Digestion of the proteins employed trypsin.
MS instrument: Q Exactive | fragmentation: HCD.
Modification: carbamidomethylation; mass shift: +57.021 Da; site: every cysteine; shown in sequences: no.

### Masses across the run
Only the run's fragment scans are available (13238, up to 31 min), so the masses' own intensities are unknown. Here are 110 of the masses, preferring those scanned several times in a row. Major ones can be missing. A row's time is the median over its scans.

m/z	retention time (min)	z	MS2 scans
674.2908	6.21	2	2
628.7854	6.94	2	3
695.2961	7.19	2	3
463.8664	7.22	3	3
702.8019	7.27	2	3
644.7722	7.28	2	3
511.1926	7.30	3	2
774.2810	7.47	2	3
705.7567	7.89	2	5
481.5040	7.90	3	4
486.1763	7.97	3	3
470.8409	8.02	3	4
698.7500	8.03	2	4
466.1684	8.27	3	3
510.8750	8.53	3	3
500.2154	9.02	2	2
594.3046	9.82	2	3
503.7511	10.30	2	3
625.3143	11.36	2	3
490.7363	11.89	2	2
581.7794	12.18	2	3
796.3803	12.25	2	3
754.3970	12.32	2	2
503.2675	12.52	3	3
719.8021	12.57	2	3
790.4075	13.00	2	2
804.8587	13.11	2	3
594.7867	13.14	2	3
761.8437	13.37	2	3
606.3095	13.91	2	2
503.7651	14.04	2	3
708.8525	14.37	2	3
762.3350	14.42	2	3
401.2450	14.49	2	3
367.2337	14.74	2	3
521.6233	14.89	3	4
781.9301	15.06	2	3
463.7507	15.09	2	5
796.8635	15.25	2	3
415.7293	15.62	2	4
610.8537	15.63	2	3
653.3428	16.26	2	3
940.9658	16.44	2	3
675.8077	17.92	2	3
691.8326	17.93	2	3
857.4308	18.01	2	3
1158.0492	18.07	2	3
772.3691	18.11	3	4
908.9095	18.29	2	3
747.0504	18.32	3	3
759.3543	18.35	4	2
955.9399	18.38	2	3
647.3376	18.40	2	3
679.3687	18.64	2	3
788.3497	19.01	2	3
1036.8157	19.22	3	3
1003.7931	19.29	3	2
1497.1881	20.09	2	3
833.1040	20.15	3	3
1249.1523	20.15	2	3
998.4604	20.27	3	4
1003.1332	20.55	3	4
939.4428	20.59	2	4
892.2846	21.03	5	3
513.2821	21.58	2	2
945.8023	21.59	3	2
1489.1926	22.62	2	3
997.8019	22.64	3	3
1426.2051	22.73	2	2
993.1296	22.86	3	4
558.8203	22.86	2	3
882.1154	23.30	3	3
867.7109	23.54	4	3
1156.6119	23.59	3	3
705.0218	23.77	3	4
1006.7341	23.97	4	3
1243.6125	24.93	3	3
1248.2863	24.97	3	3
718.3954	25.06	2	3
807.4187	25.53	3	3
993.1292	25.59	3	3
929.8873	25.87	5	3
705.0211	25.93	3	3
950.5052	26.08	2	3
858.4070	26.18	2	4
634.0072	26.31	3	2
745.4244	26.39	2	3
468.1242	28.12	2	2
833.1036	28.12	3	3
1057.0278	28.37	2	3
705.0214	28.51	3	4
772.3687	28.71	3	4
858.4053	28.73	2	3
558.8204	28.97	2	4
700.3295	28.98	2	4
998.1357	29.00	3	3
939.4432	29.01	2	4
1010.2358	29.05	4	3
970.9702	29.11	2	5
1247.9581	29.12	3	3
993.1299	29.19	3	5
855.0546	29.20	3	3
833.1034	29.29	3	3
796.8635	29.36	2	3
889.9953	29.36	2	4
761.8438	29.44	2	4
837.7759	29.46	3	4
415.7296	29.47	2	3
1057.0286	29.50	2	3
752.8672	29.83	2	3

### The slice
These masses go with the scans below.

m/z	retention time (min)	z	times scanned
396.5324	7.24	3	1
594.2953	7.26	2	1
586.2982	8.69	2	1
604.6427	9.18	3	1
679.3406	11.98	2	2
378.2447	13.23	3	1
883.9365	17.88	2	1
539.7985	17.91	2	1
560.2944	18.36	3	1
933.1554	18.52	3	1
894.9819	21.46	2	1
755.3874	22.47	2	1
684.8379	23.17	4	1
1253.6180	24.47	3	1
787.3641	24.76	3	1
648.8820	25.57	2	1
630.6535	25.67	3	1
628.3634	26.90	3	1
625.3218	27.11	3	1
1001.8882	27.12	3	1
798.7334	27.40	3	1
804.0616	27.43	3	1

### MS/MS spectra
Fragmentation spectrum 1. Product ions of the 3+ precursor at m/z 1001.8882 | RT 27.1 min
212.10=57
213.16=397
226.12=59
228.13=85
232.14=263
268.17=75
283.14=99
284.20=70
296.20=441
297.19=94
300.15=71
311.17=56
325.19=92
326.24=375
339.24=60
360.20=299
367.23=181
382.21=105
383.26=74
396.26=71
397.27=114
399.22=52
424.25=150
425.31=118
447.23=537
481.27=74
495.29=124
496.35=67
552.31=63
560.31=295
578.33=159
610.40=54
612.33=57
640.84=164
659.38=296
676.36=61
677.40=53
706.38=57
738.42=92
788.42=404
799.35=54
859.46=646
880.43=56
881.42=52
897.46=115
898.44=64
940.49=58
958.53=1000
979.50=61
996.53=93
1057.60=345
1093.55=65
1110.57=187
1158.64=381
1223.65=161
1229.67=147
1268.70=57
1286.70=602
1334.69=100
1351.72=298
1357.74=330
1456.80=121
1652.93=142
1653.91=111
Rank 1: VLLVANGDDVNIGAPVVAGATVVAEVISQGR (firm)
Annotated peaks: [(213.16, "b2"), (226.12, "GAP internal"), (228.13, "NI internal"), (232.14, "y2"), (268.17, "APV internal"), (284.20, "LVA internal"), (296.20, "PVV internal"), (300.15, "VAE internal"), (325.19, "GAPV internal"), (326.24, "b3"), (360.20, "y3"), (367.23, "APVV internal"), (399.22, "VVAE internal"), (424.25, "PVVAG internal"), (425.31, "b4"), (447.23, "y4"), (495.29, "PVVAGA internal"), (496.35, "b5"), (560.31, "y5"), (659.38, "y6"), (788.42, "y7"), (859.46, "y8"), (880.43, "b9-17"), (897.46, "b9"), (958.53, "y9"), (979.50, "b10-17"), (996.53, "b10"), (1057.60, "y10"), (1093.55, "b11-17"), (1110.57, "b11"), (1158.64, "y11"), (1223.65, "b12"), (1229.67, "y12"), (1268.70, "y13-18"), (1286.70, "y13"), (1334.69, "b14-17"), (1351.72, "b14"), (1357.74, "y14"), (1456.80, "y15"), (1652.93, "y17")]

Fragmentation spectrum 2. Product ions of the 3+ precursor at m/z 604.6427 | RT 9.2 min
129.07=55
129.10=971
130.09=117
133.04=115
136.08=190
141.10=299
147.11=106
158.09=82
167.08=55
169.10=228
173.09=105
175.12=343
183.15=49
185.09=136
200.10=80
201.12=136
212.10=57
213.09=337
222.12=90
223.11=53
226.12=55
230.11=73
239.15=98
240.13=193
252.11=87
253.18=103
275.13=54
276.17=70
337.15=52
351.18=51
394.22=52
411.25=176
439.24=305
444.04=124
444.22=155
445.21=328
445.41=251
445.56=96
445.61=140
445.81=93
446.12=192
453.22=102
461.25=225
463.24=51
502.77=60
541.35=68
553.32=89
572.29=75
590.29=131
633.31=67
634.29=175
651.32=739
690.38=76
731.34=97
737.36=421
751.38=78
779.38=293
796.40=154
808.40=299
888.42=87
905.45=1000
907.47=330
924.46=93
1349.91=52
Rank 1: RPNAPDQKPAFEGQTR (firm)
Annotated peaks: [(141.10, "AP-28 internal"), (158.09, "y1-17"), (169.10, "AP internal"), (175.12, "y1"), (185.09, "PD-28 internal"), (212.10, "PN internal"), (213.09, "PD internal"), (222.12, "y4-18(2+)"), (230.11, "QT internal"), (276.17, "y2"), (351.18, "b3-17"), (411.25, "a4"), (439.24, "b4"), (444.22, "y4-17"), (445.21, "PAFE internal"), (453.22, "y8(2+)"), (461.25, "y4"), (502.77, "b9(2+)"), (572.29, "y10-18(2+)"), (590.29, "y5"), (633.31, "b6-18"), (634.29, "b6-17"), (651.32, "b6"), (737.36, "y6"), (779.38, "b7"), (808.40, "y7"), (888.42, "y8-17"), (905.45, "y8"), (907.47, "b8")]

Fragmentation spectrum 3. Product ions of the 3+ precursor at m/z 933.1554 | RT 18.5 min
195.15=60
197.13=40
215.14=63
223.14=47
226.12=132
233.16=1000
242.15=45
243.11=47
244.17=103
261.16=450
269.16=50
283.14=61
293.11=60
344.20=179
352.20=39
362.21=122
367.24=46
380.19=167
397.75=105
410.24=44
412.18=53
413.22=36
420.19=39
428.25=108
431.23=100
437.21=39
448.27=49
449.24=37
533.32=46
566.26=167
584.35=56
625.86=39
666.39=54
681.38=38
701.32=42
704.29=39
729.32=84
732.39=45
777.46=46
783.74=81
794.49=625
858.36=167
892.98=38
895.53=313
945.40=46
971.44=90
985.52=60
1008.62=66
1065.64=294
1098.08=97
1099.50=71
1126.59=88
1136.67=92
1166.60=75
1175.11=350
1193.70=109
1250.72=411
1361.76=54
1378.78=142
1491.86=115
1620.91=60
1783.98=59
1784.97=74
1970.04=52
Rank 1: FITSPGPQGEYELQGGAGLTPLRPSPK (firm)
Annotated peaks: [(197.13, "IT-18 internal"), (215.14, "IT internal"), (226.12, "PQ internal"), (233.16, "a2"), (242.15, "LQ internal"), (243.11, "QGG internal"), (244.17, "y2"), (261.16, "b2"), (283.14, "GPQ internal"), (293.11, "EY internal"), (344.20, "b3-18"), (362.21, "b3"), (367.24, "PLR internal"), (380.19, "PGPQ internal"), (397.75, "y7(2+)"), (410.24, "y4-18"), (412.18, "PQGE internal"), (428.25, "y4"), (431.23, "b4-18"), (437.21, "PGPQG internal"), (448.27, "y8(2+)"), (449.24, "b4"), (533.32, "y10(2+)"), (566.26, "PGPQGE internal"), (584.35, "y5"), (625.86, "y13(2+)"), (681.38, "y14-17(2+)"), (704.29, "PQGEYE internal"), (777.46, "y7-17"), (794.49, "y7"), (895.53, "y8"), (985.52, "y19(2+)"), (1008.62, "y9"), (1065.64, "y10"), (1098.08, "y21(2+)"), (1126.59, "y22(2+)"), (1136.67, "y11"), (1166.60, "y23-17(2+)"), (1175.11, "y23(2+)"), (1193.70, "y12"), (1250.72, "y13"), (1361.76, "y14-17"), (1378.78, "y14"), (1491.86, "y15"), (1620.91, "y16"), (1783.98, "y17"), (1784.97, "y17+i"), (1970.04, "y19")]

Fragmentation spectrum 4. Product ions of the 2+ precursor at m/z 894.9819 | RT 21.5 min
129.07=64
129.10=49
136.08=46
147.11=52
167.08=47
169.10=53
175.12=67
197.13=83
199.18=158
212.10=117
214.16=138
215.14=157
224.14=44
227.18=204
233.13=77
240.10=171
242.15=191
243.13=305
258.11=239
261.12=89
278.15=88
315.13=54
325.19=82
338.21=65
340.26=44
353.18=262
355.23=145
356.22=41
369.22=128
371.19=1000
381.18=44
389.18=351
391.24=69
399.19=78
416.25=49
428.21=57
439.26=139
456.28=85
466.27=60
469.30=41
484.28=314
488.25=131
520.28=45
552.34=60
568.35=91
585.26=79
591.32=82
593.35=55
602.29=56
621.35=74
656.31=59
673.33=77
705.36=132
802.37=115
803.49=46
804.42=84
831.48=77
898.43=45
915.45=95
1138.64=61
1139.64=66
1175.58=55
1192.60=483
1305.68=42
Rank 1: IEQLLPYQVNAQ[+0.9840]LMK (firm)
Annotated peaks: [(129.10, "y1-18"), (136.08, "Y immonium"), (147.11, "y1"), (199.18, "LL-28 internal"), (214.16, "QL-28 internal"), (215.14, "a2"), (227.18, "LL internal"), (240.10, "EQ-18 internal"), (242.15, "QL internal"), (243.13, "b2"), (258.11, "EQ internal"), (261.12, "y2-17"), (278.15, "y2"), (315.13, "NAQ[+0.9840] internal"), (353.18, "b3-18"), (355.23, "QLL internal"), (371.19, "b3"), (389.18, "PYQ internal"), (391.24, "y3"), (428.21, "NAQ[+0.9840]L internal"), (456.28, "a4"), (466.27, "b4-18"), (484.28, "b4"), (488.25, "PYQV internal"), (520.28, "y4"), (591.32, "y5"), (602.29, "PYQVN internal"), (673.33, "PYQVNA internal"), (705.36, "y6"), (804.42, "y7"), (915.45, "y8-17"), (1175.58, "y10-17"), (1192.60, "y10"), (1305.68, "y11")]

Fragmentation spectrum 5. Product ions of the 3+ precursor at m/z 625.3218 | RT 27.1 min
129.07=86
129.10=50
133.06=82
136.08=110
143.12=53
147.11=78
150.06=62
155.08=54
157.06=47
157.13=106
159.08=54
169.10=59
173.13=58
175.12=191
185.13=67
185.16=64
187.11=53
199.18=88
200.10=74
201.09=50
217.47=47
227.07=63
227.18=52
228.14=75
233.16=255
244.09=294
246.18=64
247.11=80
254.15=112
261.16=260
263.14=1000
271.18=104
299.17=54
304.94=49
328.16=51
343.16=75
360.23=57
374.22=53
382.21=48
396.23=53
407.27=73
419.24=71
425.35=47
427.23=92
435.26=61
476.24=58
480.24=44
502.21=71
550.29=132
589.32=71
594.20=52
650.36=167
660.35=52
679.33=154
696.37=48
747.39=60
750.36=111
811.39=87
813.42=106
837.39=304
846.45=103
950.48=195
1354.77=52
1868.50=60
Rank 1: DQVNPGSLILSAEMMLR (firm)
Annotated peaks: [(175.12, "y1"), (227.07, "b2-17"), (244.09, "b2"), (271.18, "y2-17"), (343.16, "b3"), (419.24, "y3"), (550.29, "y4"), (679.33, "y5"), (750.36, "y6"), (811.39, "b8"), (837.39, "y7"), (950.48, "y8")]

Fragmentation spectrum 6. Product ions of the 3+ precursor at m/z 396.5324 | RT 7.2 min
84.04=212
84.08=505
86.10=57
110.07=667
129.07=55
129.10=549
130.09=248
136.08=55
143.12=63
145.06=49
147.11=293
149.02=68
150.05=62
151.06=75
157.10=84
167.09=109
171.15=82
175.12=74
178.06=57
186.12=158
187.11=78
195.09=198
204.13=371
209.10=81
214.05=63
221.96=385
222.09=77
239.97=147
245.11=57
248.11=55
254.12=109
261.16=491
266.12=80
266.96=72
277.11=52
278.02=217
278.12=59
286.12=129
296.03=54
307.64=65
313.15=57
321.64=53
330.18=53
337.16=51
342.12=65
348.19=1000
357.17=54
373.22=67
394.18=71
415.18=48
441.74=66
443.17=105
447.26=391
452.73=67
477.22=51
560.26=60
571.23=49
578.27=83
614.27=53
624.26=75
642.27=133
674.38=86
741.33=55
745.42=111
Rank 1: TM[+15.9949]GHAGAVVSGGK (firm)
Annotated peaks: [(84.08, "K-17 immonium"), (110.07, "H immonium"), (129.07, "AG internal"), (129.10, "y1-18"), (130.09, "y1-17"), (145.06, "SG internal"), (147.11, "y1"), (167.09, "GH-28 internal"), (186.12, "y2-18"), (187.11, "y2-17"), (195.09, "GH internal"), (204.13, "y2"), (209.10, "HA internal"), (222.09, "b4(2+)"), (261.16, "y3"), (266.12, "GHA internal"), (277.11, "b6-18(2+)"), (286.12, "b6(2+)"), (321.64, "b7(2+)"), (330.18, "y4-18"), (337.16, "HAGA internal"), (342.12, "M[+15.9949]GH internal"), (348.19, "y4"), (415.18, "a4"), (441.74, "y10(2+)"), (443.17, "b4"), (447.26, "y5"), (571.23, "b6"), (578.27, "b7-64"), (614.27, "a7"), (624.26, "b7-18"), (642.27, "b7"), (674.38, "y8"), (741.33, "b8"), (745.42, "y9")]

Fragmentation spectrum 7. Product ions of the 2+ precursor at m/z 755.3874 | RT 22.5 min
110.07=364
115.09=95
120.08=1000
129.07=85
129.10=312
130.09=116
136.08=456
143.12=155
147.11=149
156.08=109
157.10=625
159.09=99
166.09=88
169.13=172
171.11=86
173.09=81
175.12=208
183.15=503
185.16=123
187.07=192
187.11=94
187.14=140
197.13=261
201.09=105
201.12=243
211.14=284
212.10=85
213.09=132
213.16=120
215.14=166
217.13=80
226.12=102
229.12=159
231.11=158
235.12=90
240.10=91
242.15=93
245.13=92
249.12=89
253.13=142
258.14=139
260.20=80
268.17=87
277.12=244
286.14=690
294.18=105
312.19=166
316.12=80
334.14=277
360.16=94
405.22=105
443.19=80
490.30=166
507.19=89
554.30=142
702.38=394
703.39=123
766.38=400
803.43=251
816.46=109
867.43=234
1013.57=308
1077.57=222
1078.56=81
Rank 1: VGEFPITPDFM[+15.9949]LK (firm)
Annotated peaks: [(120.08, "F immonium"), (129.10, "a2"), (130.09, "y1-17"), (147.11, "y1"), (157.10, "b2"), (258.14, "a3"), (260.20, "y2"), (286.14, "b3"), (294.18, "PIT-18 internal"), (312.19, "PIT internal"), (334.14, "GEF internal"), (360.16, "PDF internal"), (490.30, "y4-64"), (507.19, "PDFM[+15.9949] internal"), (554.30, "y4"), (702.38, "y6-64"), (766.38, "y6"), (803.43, "y7-64"), (867.43, "y7"), (1013.57, "y9-64"), (1077.57, "y9")]

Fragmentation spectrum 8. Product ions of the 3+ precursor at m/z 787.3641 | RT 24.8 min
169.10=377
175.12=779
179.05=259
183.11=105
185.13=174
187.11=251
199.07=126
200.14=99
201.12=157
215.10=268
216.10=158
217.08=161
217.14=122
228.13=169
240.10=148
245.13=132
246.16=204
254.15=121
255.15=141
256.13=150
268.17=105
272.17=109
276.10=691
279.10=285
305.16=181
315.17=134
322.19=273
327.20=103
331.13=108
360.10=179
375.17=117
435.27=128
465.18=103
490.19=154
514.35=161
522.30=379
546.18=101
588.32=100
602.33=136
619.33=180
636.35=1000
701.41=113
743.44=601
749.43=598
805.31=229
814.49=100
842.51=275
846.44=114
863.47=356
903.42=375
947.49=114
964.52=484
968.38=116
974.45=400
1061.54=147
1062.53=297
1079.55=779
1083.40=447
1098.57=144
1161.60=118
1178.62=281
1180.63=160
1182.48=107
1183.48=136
Rank 1: MKDDEWYDVVDTNLNSLFR (firm)
Annotated peaks: [(175.12, "y1"), (183.11, "SL-18 internal"), (187.11, "DV-28 internal"), (199.07, "DT-18 internal"), (200.14, "NL-28 internal"), (201.12, "SL internal"), (215.10, "DV internal"), (216.10, "TN internal"), (217.08, "DT internal"), (228.13, "NL internal"), (279.10, "YD internal"), (305.16, "y2-17"), (315.17, "LNS internal"), (322.19, "y2"), (331.13, "DTN internal"), (360.10, "DDE internal"), (375.17, "b3"), (435.27, "y3"), (465.18, "WYD internal"), (490.19, "b4"), (522.30, "y4"), (546.18, "DDEW internal"), (636.35, "y5"), (749.43, "y6"), (846.44, "y7-17"), (863.47, "y7"), (947.49, "y8-17"), (964.52, "y8"), (968.38, "b7"), (1061.54, "y9-18"), (1062.53, "y9-17"), (1079.55, "y9"), (1083.40, "b8"), (1161.60, "y10-17"), (1178.62, "y10"), (1182.48, "b9"), (1183.48, "b9+i")]

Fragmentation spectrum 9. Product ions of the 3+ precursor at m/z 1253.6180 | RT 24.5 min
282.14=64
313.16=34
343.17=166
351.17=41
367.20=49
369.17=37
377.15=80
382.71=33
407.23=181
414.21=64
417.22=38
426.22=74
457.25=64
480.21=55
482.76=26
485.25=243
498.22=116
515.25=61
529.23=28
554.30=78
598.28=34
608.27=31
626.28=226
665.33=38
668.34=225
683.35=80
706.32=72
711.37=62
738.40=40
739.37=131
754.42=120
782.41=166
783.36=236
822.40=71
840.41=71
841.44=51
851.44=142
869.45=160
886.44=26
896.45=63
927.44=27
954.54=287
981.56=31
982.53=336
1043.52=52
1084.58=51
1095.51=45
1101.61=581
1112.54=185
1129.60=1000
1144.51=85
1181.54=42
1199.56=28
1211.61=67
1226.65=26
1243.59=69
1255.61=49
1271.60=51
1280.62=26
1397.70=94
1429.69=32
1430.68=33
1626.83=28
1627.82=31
Rank 1: no reliable match

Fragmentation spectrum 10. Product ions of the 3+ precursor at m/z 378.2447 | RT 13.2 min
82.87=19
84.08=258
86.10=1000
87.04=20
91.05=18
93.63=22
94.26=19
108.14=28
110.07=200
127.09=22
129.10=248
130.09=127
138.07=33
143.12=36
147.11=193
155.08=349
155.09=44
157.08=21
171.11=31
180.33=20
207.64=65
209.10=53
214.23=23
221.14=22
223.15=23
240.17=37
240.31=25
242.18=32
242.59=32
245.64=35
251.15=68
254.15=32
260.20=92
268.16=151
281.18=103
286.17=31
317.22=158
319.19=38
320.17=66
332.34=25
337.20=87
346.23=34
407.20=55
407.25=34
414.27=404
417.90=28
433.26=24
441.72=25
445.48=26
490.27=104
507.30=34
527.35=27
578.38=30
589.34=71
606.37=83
Rank 1: KAHLGVIPGLK (firm)
Annotated peaks: [(84.08, "K-17 immonium"), (86.10, "L/I immonium"), (110.07, "H immonium"), (127.09, "PG-28 internal"), (129.10, "y1-18"), (130.09, "y1-17"), (143.12, "LG-28 internal"), (147.11, "y1"), (155.08, "PG internal"), (171.11, "LG internal"), (207.64, "y4(2+)"), (209.10, "AH internal"), (223.15, "HL-28 internal"), (242.18, "y2-18"), (245.64, "b5-17(2+)"), (251.15, "HL internal"), (254.15, "b5(2+)"), (260.20, "y2"), (268.16, "IPG internal"), (317.22, "y3"), (319.19, "b3-18"), (320.17, "b3-17"), (337.20, "b3"), (414.27, "y4"), (433.26, "b4-17"), (490.27, "b5-17"), (507.30, "b5"), (527.35, "y5"), (578.38, "a6"), (589.34, "b6-17"), (606.37, "b6")]

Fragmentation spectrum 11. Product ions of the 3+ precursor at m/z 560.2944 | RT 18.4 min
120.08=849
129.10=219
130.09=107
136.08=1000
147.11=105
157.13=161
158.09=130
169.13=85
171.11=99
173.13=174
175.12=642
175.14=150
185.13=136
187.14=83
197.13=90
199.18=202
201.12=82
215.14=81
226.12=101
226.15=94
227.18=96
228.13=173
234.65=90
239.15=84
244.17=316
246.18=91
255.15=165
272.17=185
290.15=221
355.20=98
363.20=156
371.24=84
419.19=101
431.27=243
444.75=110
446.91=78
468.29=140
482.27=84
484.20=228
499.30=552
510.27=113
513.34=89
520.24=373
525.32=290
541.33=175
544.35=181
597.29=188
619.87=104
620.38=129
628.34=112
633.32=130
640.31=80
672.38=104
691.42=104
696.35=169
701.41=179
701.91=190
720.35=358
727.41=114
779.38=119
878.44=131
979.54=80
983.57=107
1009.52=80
Rank 1: KIDAILSSMSITEDR (firm)
Annotated peaks: [(158.09, "y1-17"), (175.12, "y1"), (290.15, "y2"), (419.19, "y3"), (513.34, "a5"), (520.24, "y4"), (541.33, "b5"), (633.32, "y5"), (720.35, "y6")]

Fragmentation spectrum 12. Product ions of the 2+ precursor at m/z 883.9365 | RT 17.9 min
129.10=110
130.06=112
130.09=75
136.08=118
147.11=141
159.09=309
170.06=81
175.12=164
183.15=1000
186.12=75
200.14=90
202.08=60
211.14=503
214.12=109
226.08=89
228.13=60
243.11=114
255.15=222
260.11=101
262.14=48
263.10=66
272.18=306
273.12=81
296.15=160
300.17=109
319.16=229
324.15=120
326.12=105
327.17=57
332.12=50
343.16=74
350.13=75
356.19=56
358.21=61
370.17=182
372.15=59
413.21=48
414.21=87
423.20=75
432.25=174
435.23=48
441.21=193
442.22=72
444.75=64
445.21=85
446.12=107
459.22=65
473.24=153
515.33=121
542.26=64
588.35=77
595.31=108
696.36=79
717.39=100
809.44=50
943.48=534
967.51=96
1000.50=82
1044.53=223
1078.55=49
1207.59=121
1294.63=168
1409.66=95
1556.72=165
Rank 1: PIFDSYTPEEQTALR (firm)
Annotated peaks: [(136.08, "Y immonium"), (175.12, "y1"), (183.15, "a2"), (211.14, "b2"), (263.10, "FD internal"), (332.12, "FDS-18 internal"), (350.13, "FDS internal"), (358.21, "b3"), (473.24, "b4"), (542.26, "b5-18"), (588.35, "y5"), (717.39, "y6"), (943.48, "y8"), (1044.53, "y9"), (1207.59, "y10"), (1294.63, "y11"), (1409.66, "y12"), (1556.72, "y13")]

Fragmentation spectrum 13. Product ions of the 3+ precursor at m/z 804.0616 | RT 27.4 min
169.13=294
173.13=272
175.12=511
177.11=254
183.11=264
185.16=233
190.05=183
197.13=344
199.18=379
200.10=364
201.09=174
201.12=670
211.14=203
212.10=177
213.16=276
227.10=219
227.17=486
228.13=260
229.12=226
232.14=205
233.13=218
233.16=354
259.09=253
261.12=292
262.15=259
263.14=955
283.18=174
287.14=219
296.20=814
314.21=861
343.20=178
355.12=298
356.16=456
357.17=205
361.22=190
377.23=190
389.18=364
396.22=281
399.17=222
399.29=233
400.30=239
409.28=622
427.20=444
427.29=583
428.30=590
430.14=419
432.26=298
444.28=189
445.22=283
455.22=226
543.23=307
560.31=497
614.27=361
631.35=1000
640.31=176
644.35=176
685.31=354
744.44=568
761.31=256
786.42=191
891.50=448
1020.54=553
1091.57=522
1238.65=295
Rank 1: EGADLGSM[+15.9949]PVAQFAEFLAQAVSR (firm)
Annotated peaks: [(175.12, "y1"), (262.15, "y2"), (355.12, "b4-18"), (361.22, "y3"), (396.22, "PVAQ internal"), (432.26, "y4"), (560.31, "y5"), (631.35, "y6"), (744.44, "y7"), (891.50, "y8"), (1020.54, "y9"), (1091.57, "y10"), (1238.65, "y11")]

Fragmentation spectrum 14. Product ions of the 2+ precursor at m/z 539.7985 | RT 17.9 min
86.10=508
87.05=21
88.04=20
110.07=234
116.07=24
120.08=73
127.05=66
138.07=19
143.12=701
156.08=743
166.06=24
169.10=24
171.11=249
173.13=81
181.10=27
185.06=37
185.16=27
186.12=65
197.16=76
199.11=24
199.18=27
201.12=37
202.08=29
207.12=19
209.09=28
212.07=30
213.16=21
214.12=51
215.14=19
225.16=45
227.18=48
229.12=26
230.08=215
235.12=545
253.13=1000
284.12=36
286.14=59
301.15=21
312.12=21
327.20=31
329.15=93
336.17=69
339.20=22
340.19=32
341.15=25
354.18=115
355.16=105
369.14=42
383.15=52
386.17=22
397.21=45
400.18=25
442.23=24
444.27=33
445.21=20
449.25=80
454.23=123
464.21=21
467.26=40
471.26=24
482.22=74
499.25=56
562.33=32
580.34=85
Rank 1: GLDNVILTPH (firm)
Annotated peaks: [(86.10, "L/I immonium"), (87.05, "N immonium"), (88.04, "D immonium"), (110.07, "H immonium"), (138.07, "y1-18"), (143.12, "a2"), (156.08, "y1"), (171.11, "b2"), (181.10, "TP-18 internal"), (185.16, "VI-28 internal"), (186.12, "NV-28 internal"), (199.11, "TP internal"), (199.18, "IL-28 internal"), (201.12, "LD-28 internal"), (202.08, "DN-28 internal"), (213.16, "VI internal"), (214.12, "NV internal"), (215.14, "LT internal"), (227.18, "IL internal"), (229.12, "LD internal"), (230.08, "DN internal"), (235.12, "y2-18"), (253.13, "y2"), (286.14, "b3"), (327.20, "NVI internal"), (329.15, "DNV internal"), (336.17, "y3-18"), (354.18, "y3"), (383.15, "b4-17"), (400.18, "b4"), (442.23, "LDNV internal"), (449.25, "y4-18"), (467.26, "y4"), (471.26, "a5"), (482.22, "b5-17"), (499.25, "b5"), (562.33, "y5-18"), (580.34, "y5")]

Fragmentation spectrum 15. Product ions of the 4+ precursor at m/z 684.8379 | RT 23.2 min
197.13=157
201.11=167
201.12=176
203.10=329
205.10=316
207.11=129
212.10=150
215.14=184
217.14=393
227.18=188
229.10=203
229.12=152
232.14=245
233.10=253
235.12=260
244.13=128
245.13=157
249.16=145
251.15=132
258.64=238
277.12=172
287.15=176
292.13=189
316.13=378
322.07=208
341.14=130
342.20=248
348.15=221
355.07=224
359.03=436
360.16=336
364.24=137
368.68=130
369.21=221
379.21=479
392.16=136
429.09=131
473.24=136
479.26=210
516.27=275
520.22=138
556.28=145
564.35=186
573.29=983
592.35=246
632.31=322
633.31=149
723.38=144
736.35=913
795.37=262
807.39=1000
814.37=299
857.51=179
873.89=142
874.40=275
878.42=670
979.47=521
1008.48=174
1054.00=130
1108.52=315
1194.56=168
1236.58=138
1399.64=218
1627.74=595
Rank 1: AITTMLDLLHPMYQETAAYGHFGR (firm)
Annotated peaks: [(197.13, "IT-18 internal"), (201.11, "PM-28 internal"), (201.12, "LD-28 internal"), (203.10, "TT internal"), (205.10, "TM-28 internal"), (215.14, "IT internal"), (217.14, "ML-28 internal"), (227.18, "LL internal"), (229.10, "PM internal"), (229.12, "LD internal"), (232.14, "y2"), (233.10, "TM internal"), (235.12, "HP internal"), (244.13, "TAA internal"), (245.13, "ML internal"), (251.15, "LH internal"), (258.64, "y4(2+)"), (287.15, "y5(2+)"), (292.13, "YQ internal"), (342.20, "LDL internal"), (360.16, "MLD internal"), (364.24, "LLH internal"), (368.68, "y6(2+)"), (369.21, "b4-18"), (379.21, "y3"), (392.16, "PMY internal"), (473.24, "MLDL internal"), (479.26, "DLLH internal"), (516.27, "y4"), (520.22, "PMYQ internal"), (573.29, "y5"), (736.35, "y6"), (807.39, "y7"), (814.37, "y14(2+)"), (873.89, "y15-18(2+)"), (874.40, "y15-18(2+)+i"), (878.42, "y8"), (979.47, "y9"), (1108.52, "y10"), (1236.58, "y11"), (1399.64, "y12"), (1627.74, "y14")]

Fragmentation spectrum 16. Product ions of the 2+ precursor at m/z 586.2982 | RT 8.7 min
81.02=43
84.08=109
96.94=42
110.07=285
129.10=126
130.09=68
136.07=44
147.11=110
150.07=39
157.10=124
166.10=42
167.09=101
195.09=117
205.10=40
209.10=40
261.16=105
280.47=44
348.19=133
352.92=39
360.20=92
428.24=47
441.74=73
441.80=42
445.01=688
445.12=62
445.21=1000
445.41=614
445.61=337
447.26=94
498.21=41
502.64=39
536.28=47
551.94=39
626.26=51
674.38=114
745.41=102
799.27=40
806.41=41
Relative to scan 6, this peptide measures about 15.99 Da lighter. Shared peaks include that scan's y1, y3, y4, y5, y8, y9 and y10(2+). Moved by the same mass: that scan's b7 to 626.26.
Rank 1: TMGHAGAVVSGGK (firm)
Annotated peaks: [(84.08, "K-17 immonium"), (110.07, "H immonium"), (129.10, "y1-18"), (130.09, "y1-17"), (147.11, "y1"), (205.10, "a2"), (261.16, "y3"), (348.19, "y4"), (441.74, "y10(2+)"), (447.26, "y5"), (498.21, "b5"), (626.26, "b7"), (674.38, "y8"), (745.41, "y9")]

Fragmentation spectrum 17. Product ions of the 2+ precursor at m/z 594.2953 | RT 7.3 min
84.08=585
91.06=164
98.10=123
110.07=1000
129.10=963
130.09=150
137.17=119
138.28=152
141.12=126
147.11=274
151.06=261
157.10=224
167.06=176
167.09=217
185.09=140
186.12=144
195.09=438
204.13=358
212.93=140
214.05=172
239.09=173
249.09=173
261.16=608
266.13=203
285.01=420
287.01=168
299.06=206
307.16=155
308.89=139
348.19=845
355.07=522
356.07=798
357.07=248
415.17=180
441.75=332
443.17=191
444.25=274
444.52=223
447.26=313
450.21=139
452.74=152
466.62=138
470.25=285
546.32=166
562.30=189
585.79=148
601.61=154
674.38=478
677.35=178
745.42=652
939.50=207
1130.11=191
The same neutral mass as scan 6, at another charge and at about the same time. The peaks in common include scan 6's y1, y2, y3, y4, y5, y8, y9 and y10(2+).
Rank 1: TM[+15.9949]GHAGAVVSGGK (firm)
Annotated peaks: [(84.08, "K-17 immonium"), (110.07, "H immonium"), (129.10, "y1-18"), (130.09, "y1-17"), (147.11, "y1"), (167.09, "GH-28 internal"), (185.09, "b2-64"), (186.12, "y2-18"), (195.09, "GH internal"), (204.13, "y2"), (249.09, "b2"), (261.16, "y3"), (266.13, "GHA internal"), (348.19, "y4"), (415.17, "a4"), (441.75, "y10(2+)"), (443.17, "b4"), (447.26, "y5"), (450.21, "b5-64"), (470.25, "y11(2+)"), (546.32, "y6"), (562.30, "prec-64(2+)"), (585.79, "prec-17(2+)"), (674.38, "y8"), (745.42, "y9"), (939.50, "y11")]

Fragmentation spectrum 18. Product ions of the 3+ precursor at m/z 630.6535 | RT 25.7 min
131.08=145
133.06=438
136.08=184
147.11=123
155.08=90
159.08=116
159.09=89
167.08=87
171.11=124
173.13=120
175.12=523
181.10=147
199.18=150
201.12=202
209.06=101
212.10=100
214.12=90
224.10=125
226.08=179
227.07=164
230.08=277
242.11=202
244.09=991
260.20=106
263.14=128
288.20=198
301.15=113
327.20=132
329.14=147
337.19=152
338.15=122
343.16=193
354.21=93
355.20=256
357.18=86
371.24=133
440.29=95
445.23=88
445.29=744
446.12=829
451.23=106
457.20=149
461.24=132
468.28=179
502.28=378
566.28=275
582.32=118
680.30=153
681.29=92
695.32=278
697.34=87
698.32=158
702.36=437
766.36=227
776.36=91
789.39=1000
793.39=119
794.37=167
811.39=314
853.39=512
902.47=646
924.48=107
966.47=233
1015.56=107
Relative to scan 5, this peptide measures about 16.00 Da heavier. Shared peaks include that scan's b2, b3, b8 and y1. Shifted by that mass: scan 5's y4 to 566.28, y5 to 695.32, y6 to 766.36, y7 to 853.39, y8 to 966.47.
Rank 1: DQVNPGSLILSAEM[+15.9949]MLR (tentative); or DQVNPGSLILSAEMM[+15.9949]LR (tentative)
Annotated peaks, assuming the first: [(175.12, "y1"), (224.10, "PGS-18 internal"), (226.08, "b2-18"), (227.07, "b2-17"), (242.11, "PGS internal"), (244.09, "b2"), (288.20, "y2"), (343.16, "b3"), (355.20, "PGSL internal"), (457.20, "b4"), (468.28, "PGSLI internal"), (502.28, "y4-64"), (566.28, "y4"), (680.30, "b7-18"), (681.29, "b7-17"), (695.32, "y5"), (698.32, "b7"), (702.36, "y6-64"), (766.36, "y6"), (789.39, "y7-64"), (793.39, "b8-18"), (794.37, "b8-17"), (811.39, "b8"), (853.39, "y7"), (902.47, "y8-64"), (924.48, "b9"), (966.47, "y8"), (1015.56, "y9-64")]

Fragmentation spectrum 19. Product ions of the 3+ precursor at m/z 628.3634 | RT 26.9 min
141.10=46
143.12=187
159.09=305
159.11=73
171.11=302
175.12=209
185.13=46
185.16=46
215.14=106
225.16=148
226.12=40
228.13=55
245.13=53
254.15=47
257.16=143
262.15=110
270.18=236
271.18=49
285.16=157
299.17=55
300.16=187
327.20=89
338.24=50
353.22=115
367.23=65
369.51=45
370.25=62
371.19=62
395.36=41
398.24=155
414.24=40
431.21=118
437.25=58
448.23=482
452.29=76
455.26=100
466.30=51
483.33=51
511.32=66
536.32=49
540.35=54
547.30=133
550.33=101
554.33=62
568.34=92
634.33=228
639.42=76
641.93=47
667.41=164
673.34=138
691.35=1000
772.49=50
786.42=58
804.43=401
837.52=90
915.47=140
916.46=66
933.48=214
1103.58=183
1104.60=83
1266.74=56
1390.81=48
Rank 1: LGVIGAGVIGLELGSVWSR (firm)
Annotated peaks: [(143.12, "a2"), (159.09, "W immonium"), (171.11, "b2"), (175.12, "y1"), (228.13, "AGV internal"), (245.13, "y2-17"), (262.15, "y2"), (270.18, "b3"), (285.16, "GAGV internal"), (300.16, "GLE internal"), (327.20, "GVIG internal"), (431.21, "y3-17"), (448.23, "y3"), (483.33, "a6"), (511.32, "b6"), (540.35, "a7"), (547.30, "y4"), (550.33, "b7-18"), (568.34, "b7"), (634.33, "y5"), (639.42, "a8"), (667.41, "b8"), (673.34, "y6-18"), (691.35, "y6"), (786.42, "y7-18"), (804.43, "y7"), (837.52, "b10"), (915.47, "y8-18"), (916.46, "y8-17"), (933.48, "y8"), (1103.58, "y10")]

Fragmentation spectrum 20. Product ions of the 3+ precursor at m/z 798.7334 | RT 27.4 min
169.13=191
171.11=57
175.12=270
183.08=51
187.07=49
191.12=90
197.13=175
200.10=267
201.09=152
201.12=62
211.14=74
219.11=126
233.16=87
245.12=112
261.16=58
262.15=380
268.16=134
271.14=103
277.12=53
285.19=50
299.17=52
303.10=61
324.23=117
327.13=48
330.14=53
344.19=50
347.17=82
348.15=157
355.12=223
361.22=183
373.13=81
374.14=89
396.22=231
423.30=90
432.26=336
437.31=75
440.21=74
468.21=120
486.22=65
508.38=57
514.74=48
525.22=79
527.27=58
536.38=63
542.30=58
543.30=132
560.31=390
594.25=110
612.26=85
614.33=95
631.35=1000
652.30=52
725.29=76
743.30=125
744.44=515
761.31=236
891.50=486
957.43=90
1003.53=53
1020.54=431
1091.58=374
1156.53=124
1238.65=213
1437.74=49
Relative to scan 13, the neutral mass is about 15.98 Da lighter. Recurring here: scan 13's y4, y5, y6, y7, y8, y9, y10 and y11.
Rank 1: EGADLGSMPVAQFAEFLAQAVSR (firm)
Annotated peaks: [(169.13, "PV-28 internal"), (171.11, "LG internal"), (175.12, "y1"), (183.08, "AE-18 internal"), (187.07, "b2"), (191.12, "FA-28 internal"), (197.13, "PV internal"), (200.10, "AQ internal"), (201.09, "AE internal"), (219.11, "FA internal"), (233.16, "FL-28 internal"), (245.12, "y2-17"), (261.16, "FL internal"), (262.15, "y2"), (268.16, "PVA internal"), (271.14, "AQA internal"), (277.12, "EF internal"), (299.17, "VAQ internal"), (330.14, "FAE-18 internal"), (344.19, "y3-17"), (347.17, "AQF internal"), (348.15, "FAE internal"), (355.12, "b4-18"), (361.22, "y3"), (373.13, "b4"), (396.22, "PVAQ internal"), (432.26, "y4"), (468.21, "b5-18"), (486.22, "b5"), (525.22, "b6-18"), (542.30, "y5-18"), (560.31, "y5"), (612.26, "b7-18"), (614.33, "PVAQFA internal"), (631.35, "y6"), (743.30, "b8-18"), (744.44, "y7"), (761.31, "b8"), (891.50, "y8"), (957.43, "b10"), (1020.54, "y9"), (1091.58, "y10"), (1156.53, "b12"), (1238.65, "y11"), (1437.74, "y13")]

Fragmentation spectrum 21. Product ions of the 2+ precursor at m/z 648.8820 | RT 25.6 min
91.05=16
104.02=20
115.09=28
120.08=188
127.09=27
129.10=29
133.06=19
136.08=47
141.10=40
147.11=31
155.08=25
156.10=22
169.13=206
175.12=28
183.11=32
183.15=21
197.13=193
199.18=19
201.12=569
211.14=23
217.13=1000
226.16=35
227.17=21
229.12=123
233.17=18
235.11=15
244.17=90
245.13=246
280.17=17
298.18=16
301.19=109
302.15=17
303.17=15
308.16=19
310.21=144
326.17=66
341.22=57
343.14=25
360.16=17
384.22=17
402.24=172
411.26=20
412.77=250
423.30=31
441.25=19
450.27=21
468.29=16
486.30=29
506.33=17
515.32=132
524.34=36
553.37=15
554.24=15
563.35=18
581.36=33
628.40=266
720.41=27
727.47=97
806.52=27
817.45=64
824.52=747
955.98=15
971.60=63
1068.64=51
Rank 1: DLPFPVILTGPK (firm)
Annotated peaks: [(120.08, "F immonium"), (127.09, "GP-28 internal"), (129.10, "y1-18"), (147.11, "y1"), (155.08, "GP internal"), (169.13, "PV-28 internal"), (183.15, "LP-28 internal"), (197.13, "PV internal"), (199.18, "IL-28 internal"), (201.12, "a2"), (211.14, "LP internal"), (217.13, "PF-28 internal"), (226.16, "y2-18"), (227.17, "IL internal"), (229.12, "b2"), (244.17, "y2"), (245.13, "PF internal"), (298.18, "a3"), (301.19, "y3"), (308.16, "b3-18"), (310.21, "PVI internal"), (326.17, "b3"), (384.22, "y4-18"), (402.24, "y4"), (412.77, "y8(2+)"), (423.30, "PVIL internal"), (441.25, "PFPV internal"), (486.30, "y9(2+)"), (515.32, "y5"), (524.34, "PVILT internal"), (581.36, "PVILTG internal"), (628.40, "y6"), (727.47, "y7"), (806.52, "y8-18"), (824.52, "y8"), (971.60, "y9"), (1068.64, "y10")]

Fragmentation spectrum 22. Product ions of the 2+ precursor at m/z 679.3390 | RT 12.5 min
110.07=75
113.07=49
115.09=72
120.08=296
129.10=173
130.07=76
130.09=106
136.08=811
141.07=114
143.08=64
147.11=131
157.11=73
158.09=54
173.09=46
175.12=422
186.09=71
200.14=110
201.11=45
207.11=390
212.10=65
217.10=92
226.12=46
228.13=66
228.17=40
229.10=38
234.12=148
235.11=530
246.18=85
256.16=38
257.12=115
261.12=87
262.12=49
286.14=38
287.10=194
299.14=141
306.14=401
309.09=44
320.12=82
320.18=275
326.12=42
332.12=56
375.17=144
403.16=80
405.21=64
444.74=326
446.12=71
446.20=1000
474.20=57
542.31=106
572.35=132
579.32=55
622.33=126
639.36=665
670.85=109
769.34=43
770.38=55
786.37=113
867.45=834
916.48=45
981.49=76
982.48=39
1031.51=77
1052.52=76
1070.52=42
Rank 1: AYAANPMPPAAQR (firm)
Annotated peaks: [(115.09, "AA-28 internal"), (136.08, "Y immonium"), (143.08, "AA internal"), (157.11, "y1-18"), (158.09, "y1-17"), (175.12, "y1"), (186.09, "AN internal"), (201.11, "PM-28 internal"), (207.11, "a2"), (212.10, "NP internal"), (217.10, "b2-18"), (229.10, "PM internal"), (235.11, "b2"), (257.12, "AAN internal"), (306.14, "b3"), (320.18, "y6(2+)"), (474.20, "b5-17"), (542.31, "y5"), (622.33, "y6-17"), (639.36, "y6"), (867.45, "y8"), (981.49, "y9"), (1052.52, "y10")]

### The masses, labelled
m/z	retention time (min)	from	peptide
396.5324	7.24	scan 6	TM[+15.9949]GHAGAVVSGGK
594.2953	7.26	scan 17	TM[+15.9949]GHAGAVVSGGK
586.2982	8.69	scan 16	TMGHAGAVVSGGK
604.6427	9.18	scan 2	RPNAPDQKPAFEGQTR
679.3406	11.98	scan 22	AYAANPMPPAAQR
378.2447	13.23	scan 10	KAHLGVIPGLK
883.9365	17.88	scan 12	PIFDSYTPEEQTALR
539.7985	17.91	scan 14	GLDNVILTPH
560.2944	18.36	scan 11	KIDAILSSMSITEDR
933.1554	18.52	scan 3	FITSPGPQGEYELQGGAGLTPLRPSPK
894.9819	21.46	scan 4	IEQLLPYQVNAQ[+0.9840]LMK
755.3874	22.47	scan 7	VGEFPITPDFM[+15.9949]LK
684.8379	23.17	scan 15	AITTMLDLLHPMYQETAAYGHFGR
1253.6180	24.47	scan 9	not assigned
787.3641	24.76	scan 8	MKDDEWYDVVDTNLNSLFR
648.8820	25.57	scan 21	DLPFPVILTGPK
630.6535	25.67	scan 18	DQVNPGSLILSAEM[+15.9949]MLR (site uncertain)
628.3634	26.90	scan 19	LGVIGAGVIGLELGSVWSR
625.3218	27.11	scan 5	DQVNPGSLILSAEMMLR
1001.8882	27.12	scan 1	VLLVANGDDVNIGAPVVAGATVVAEVISQGR
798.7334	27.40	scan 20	EGADLGSMPVAQFAEFLAQAVSR
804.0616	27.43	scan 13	EGADLGSM[+15.9949]PVAQFAEFLAQAVSR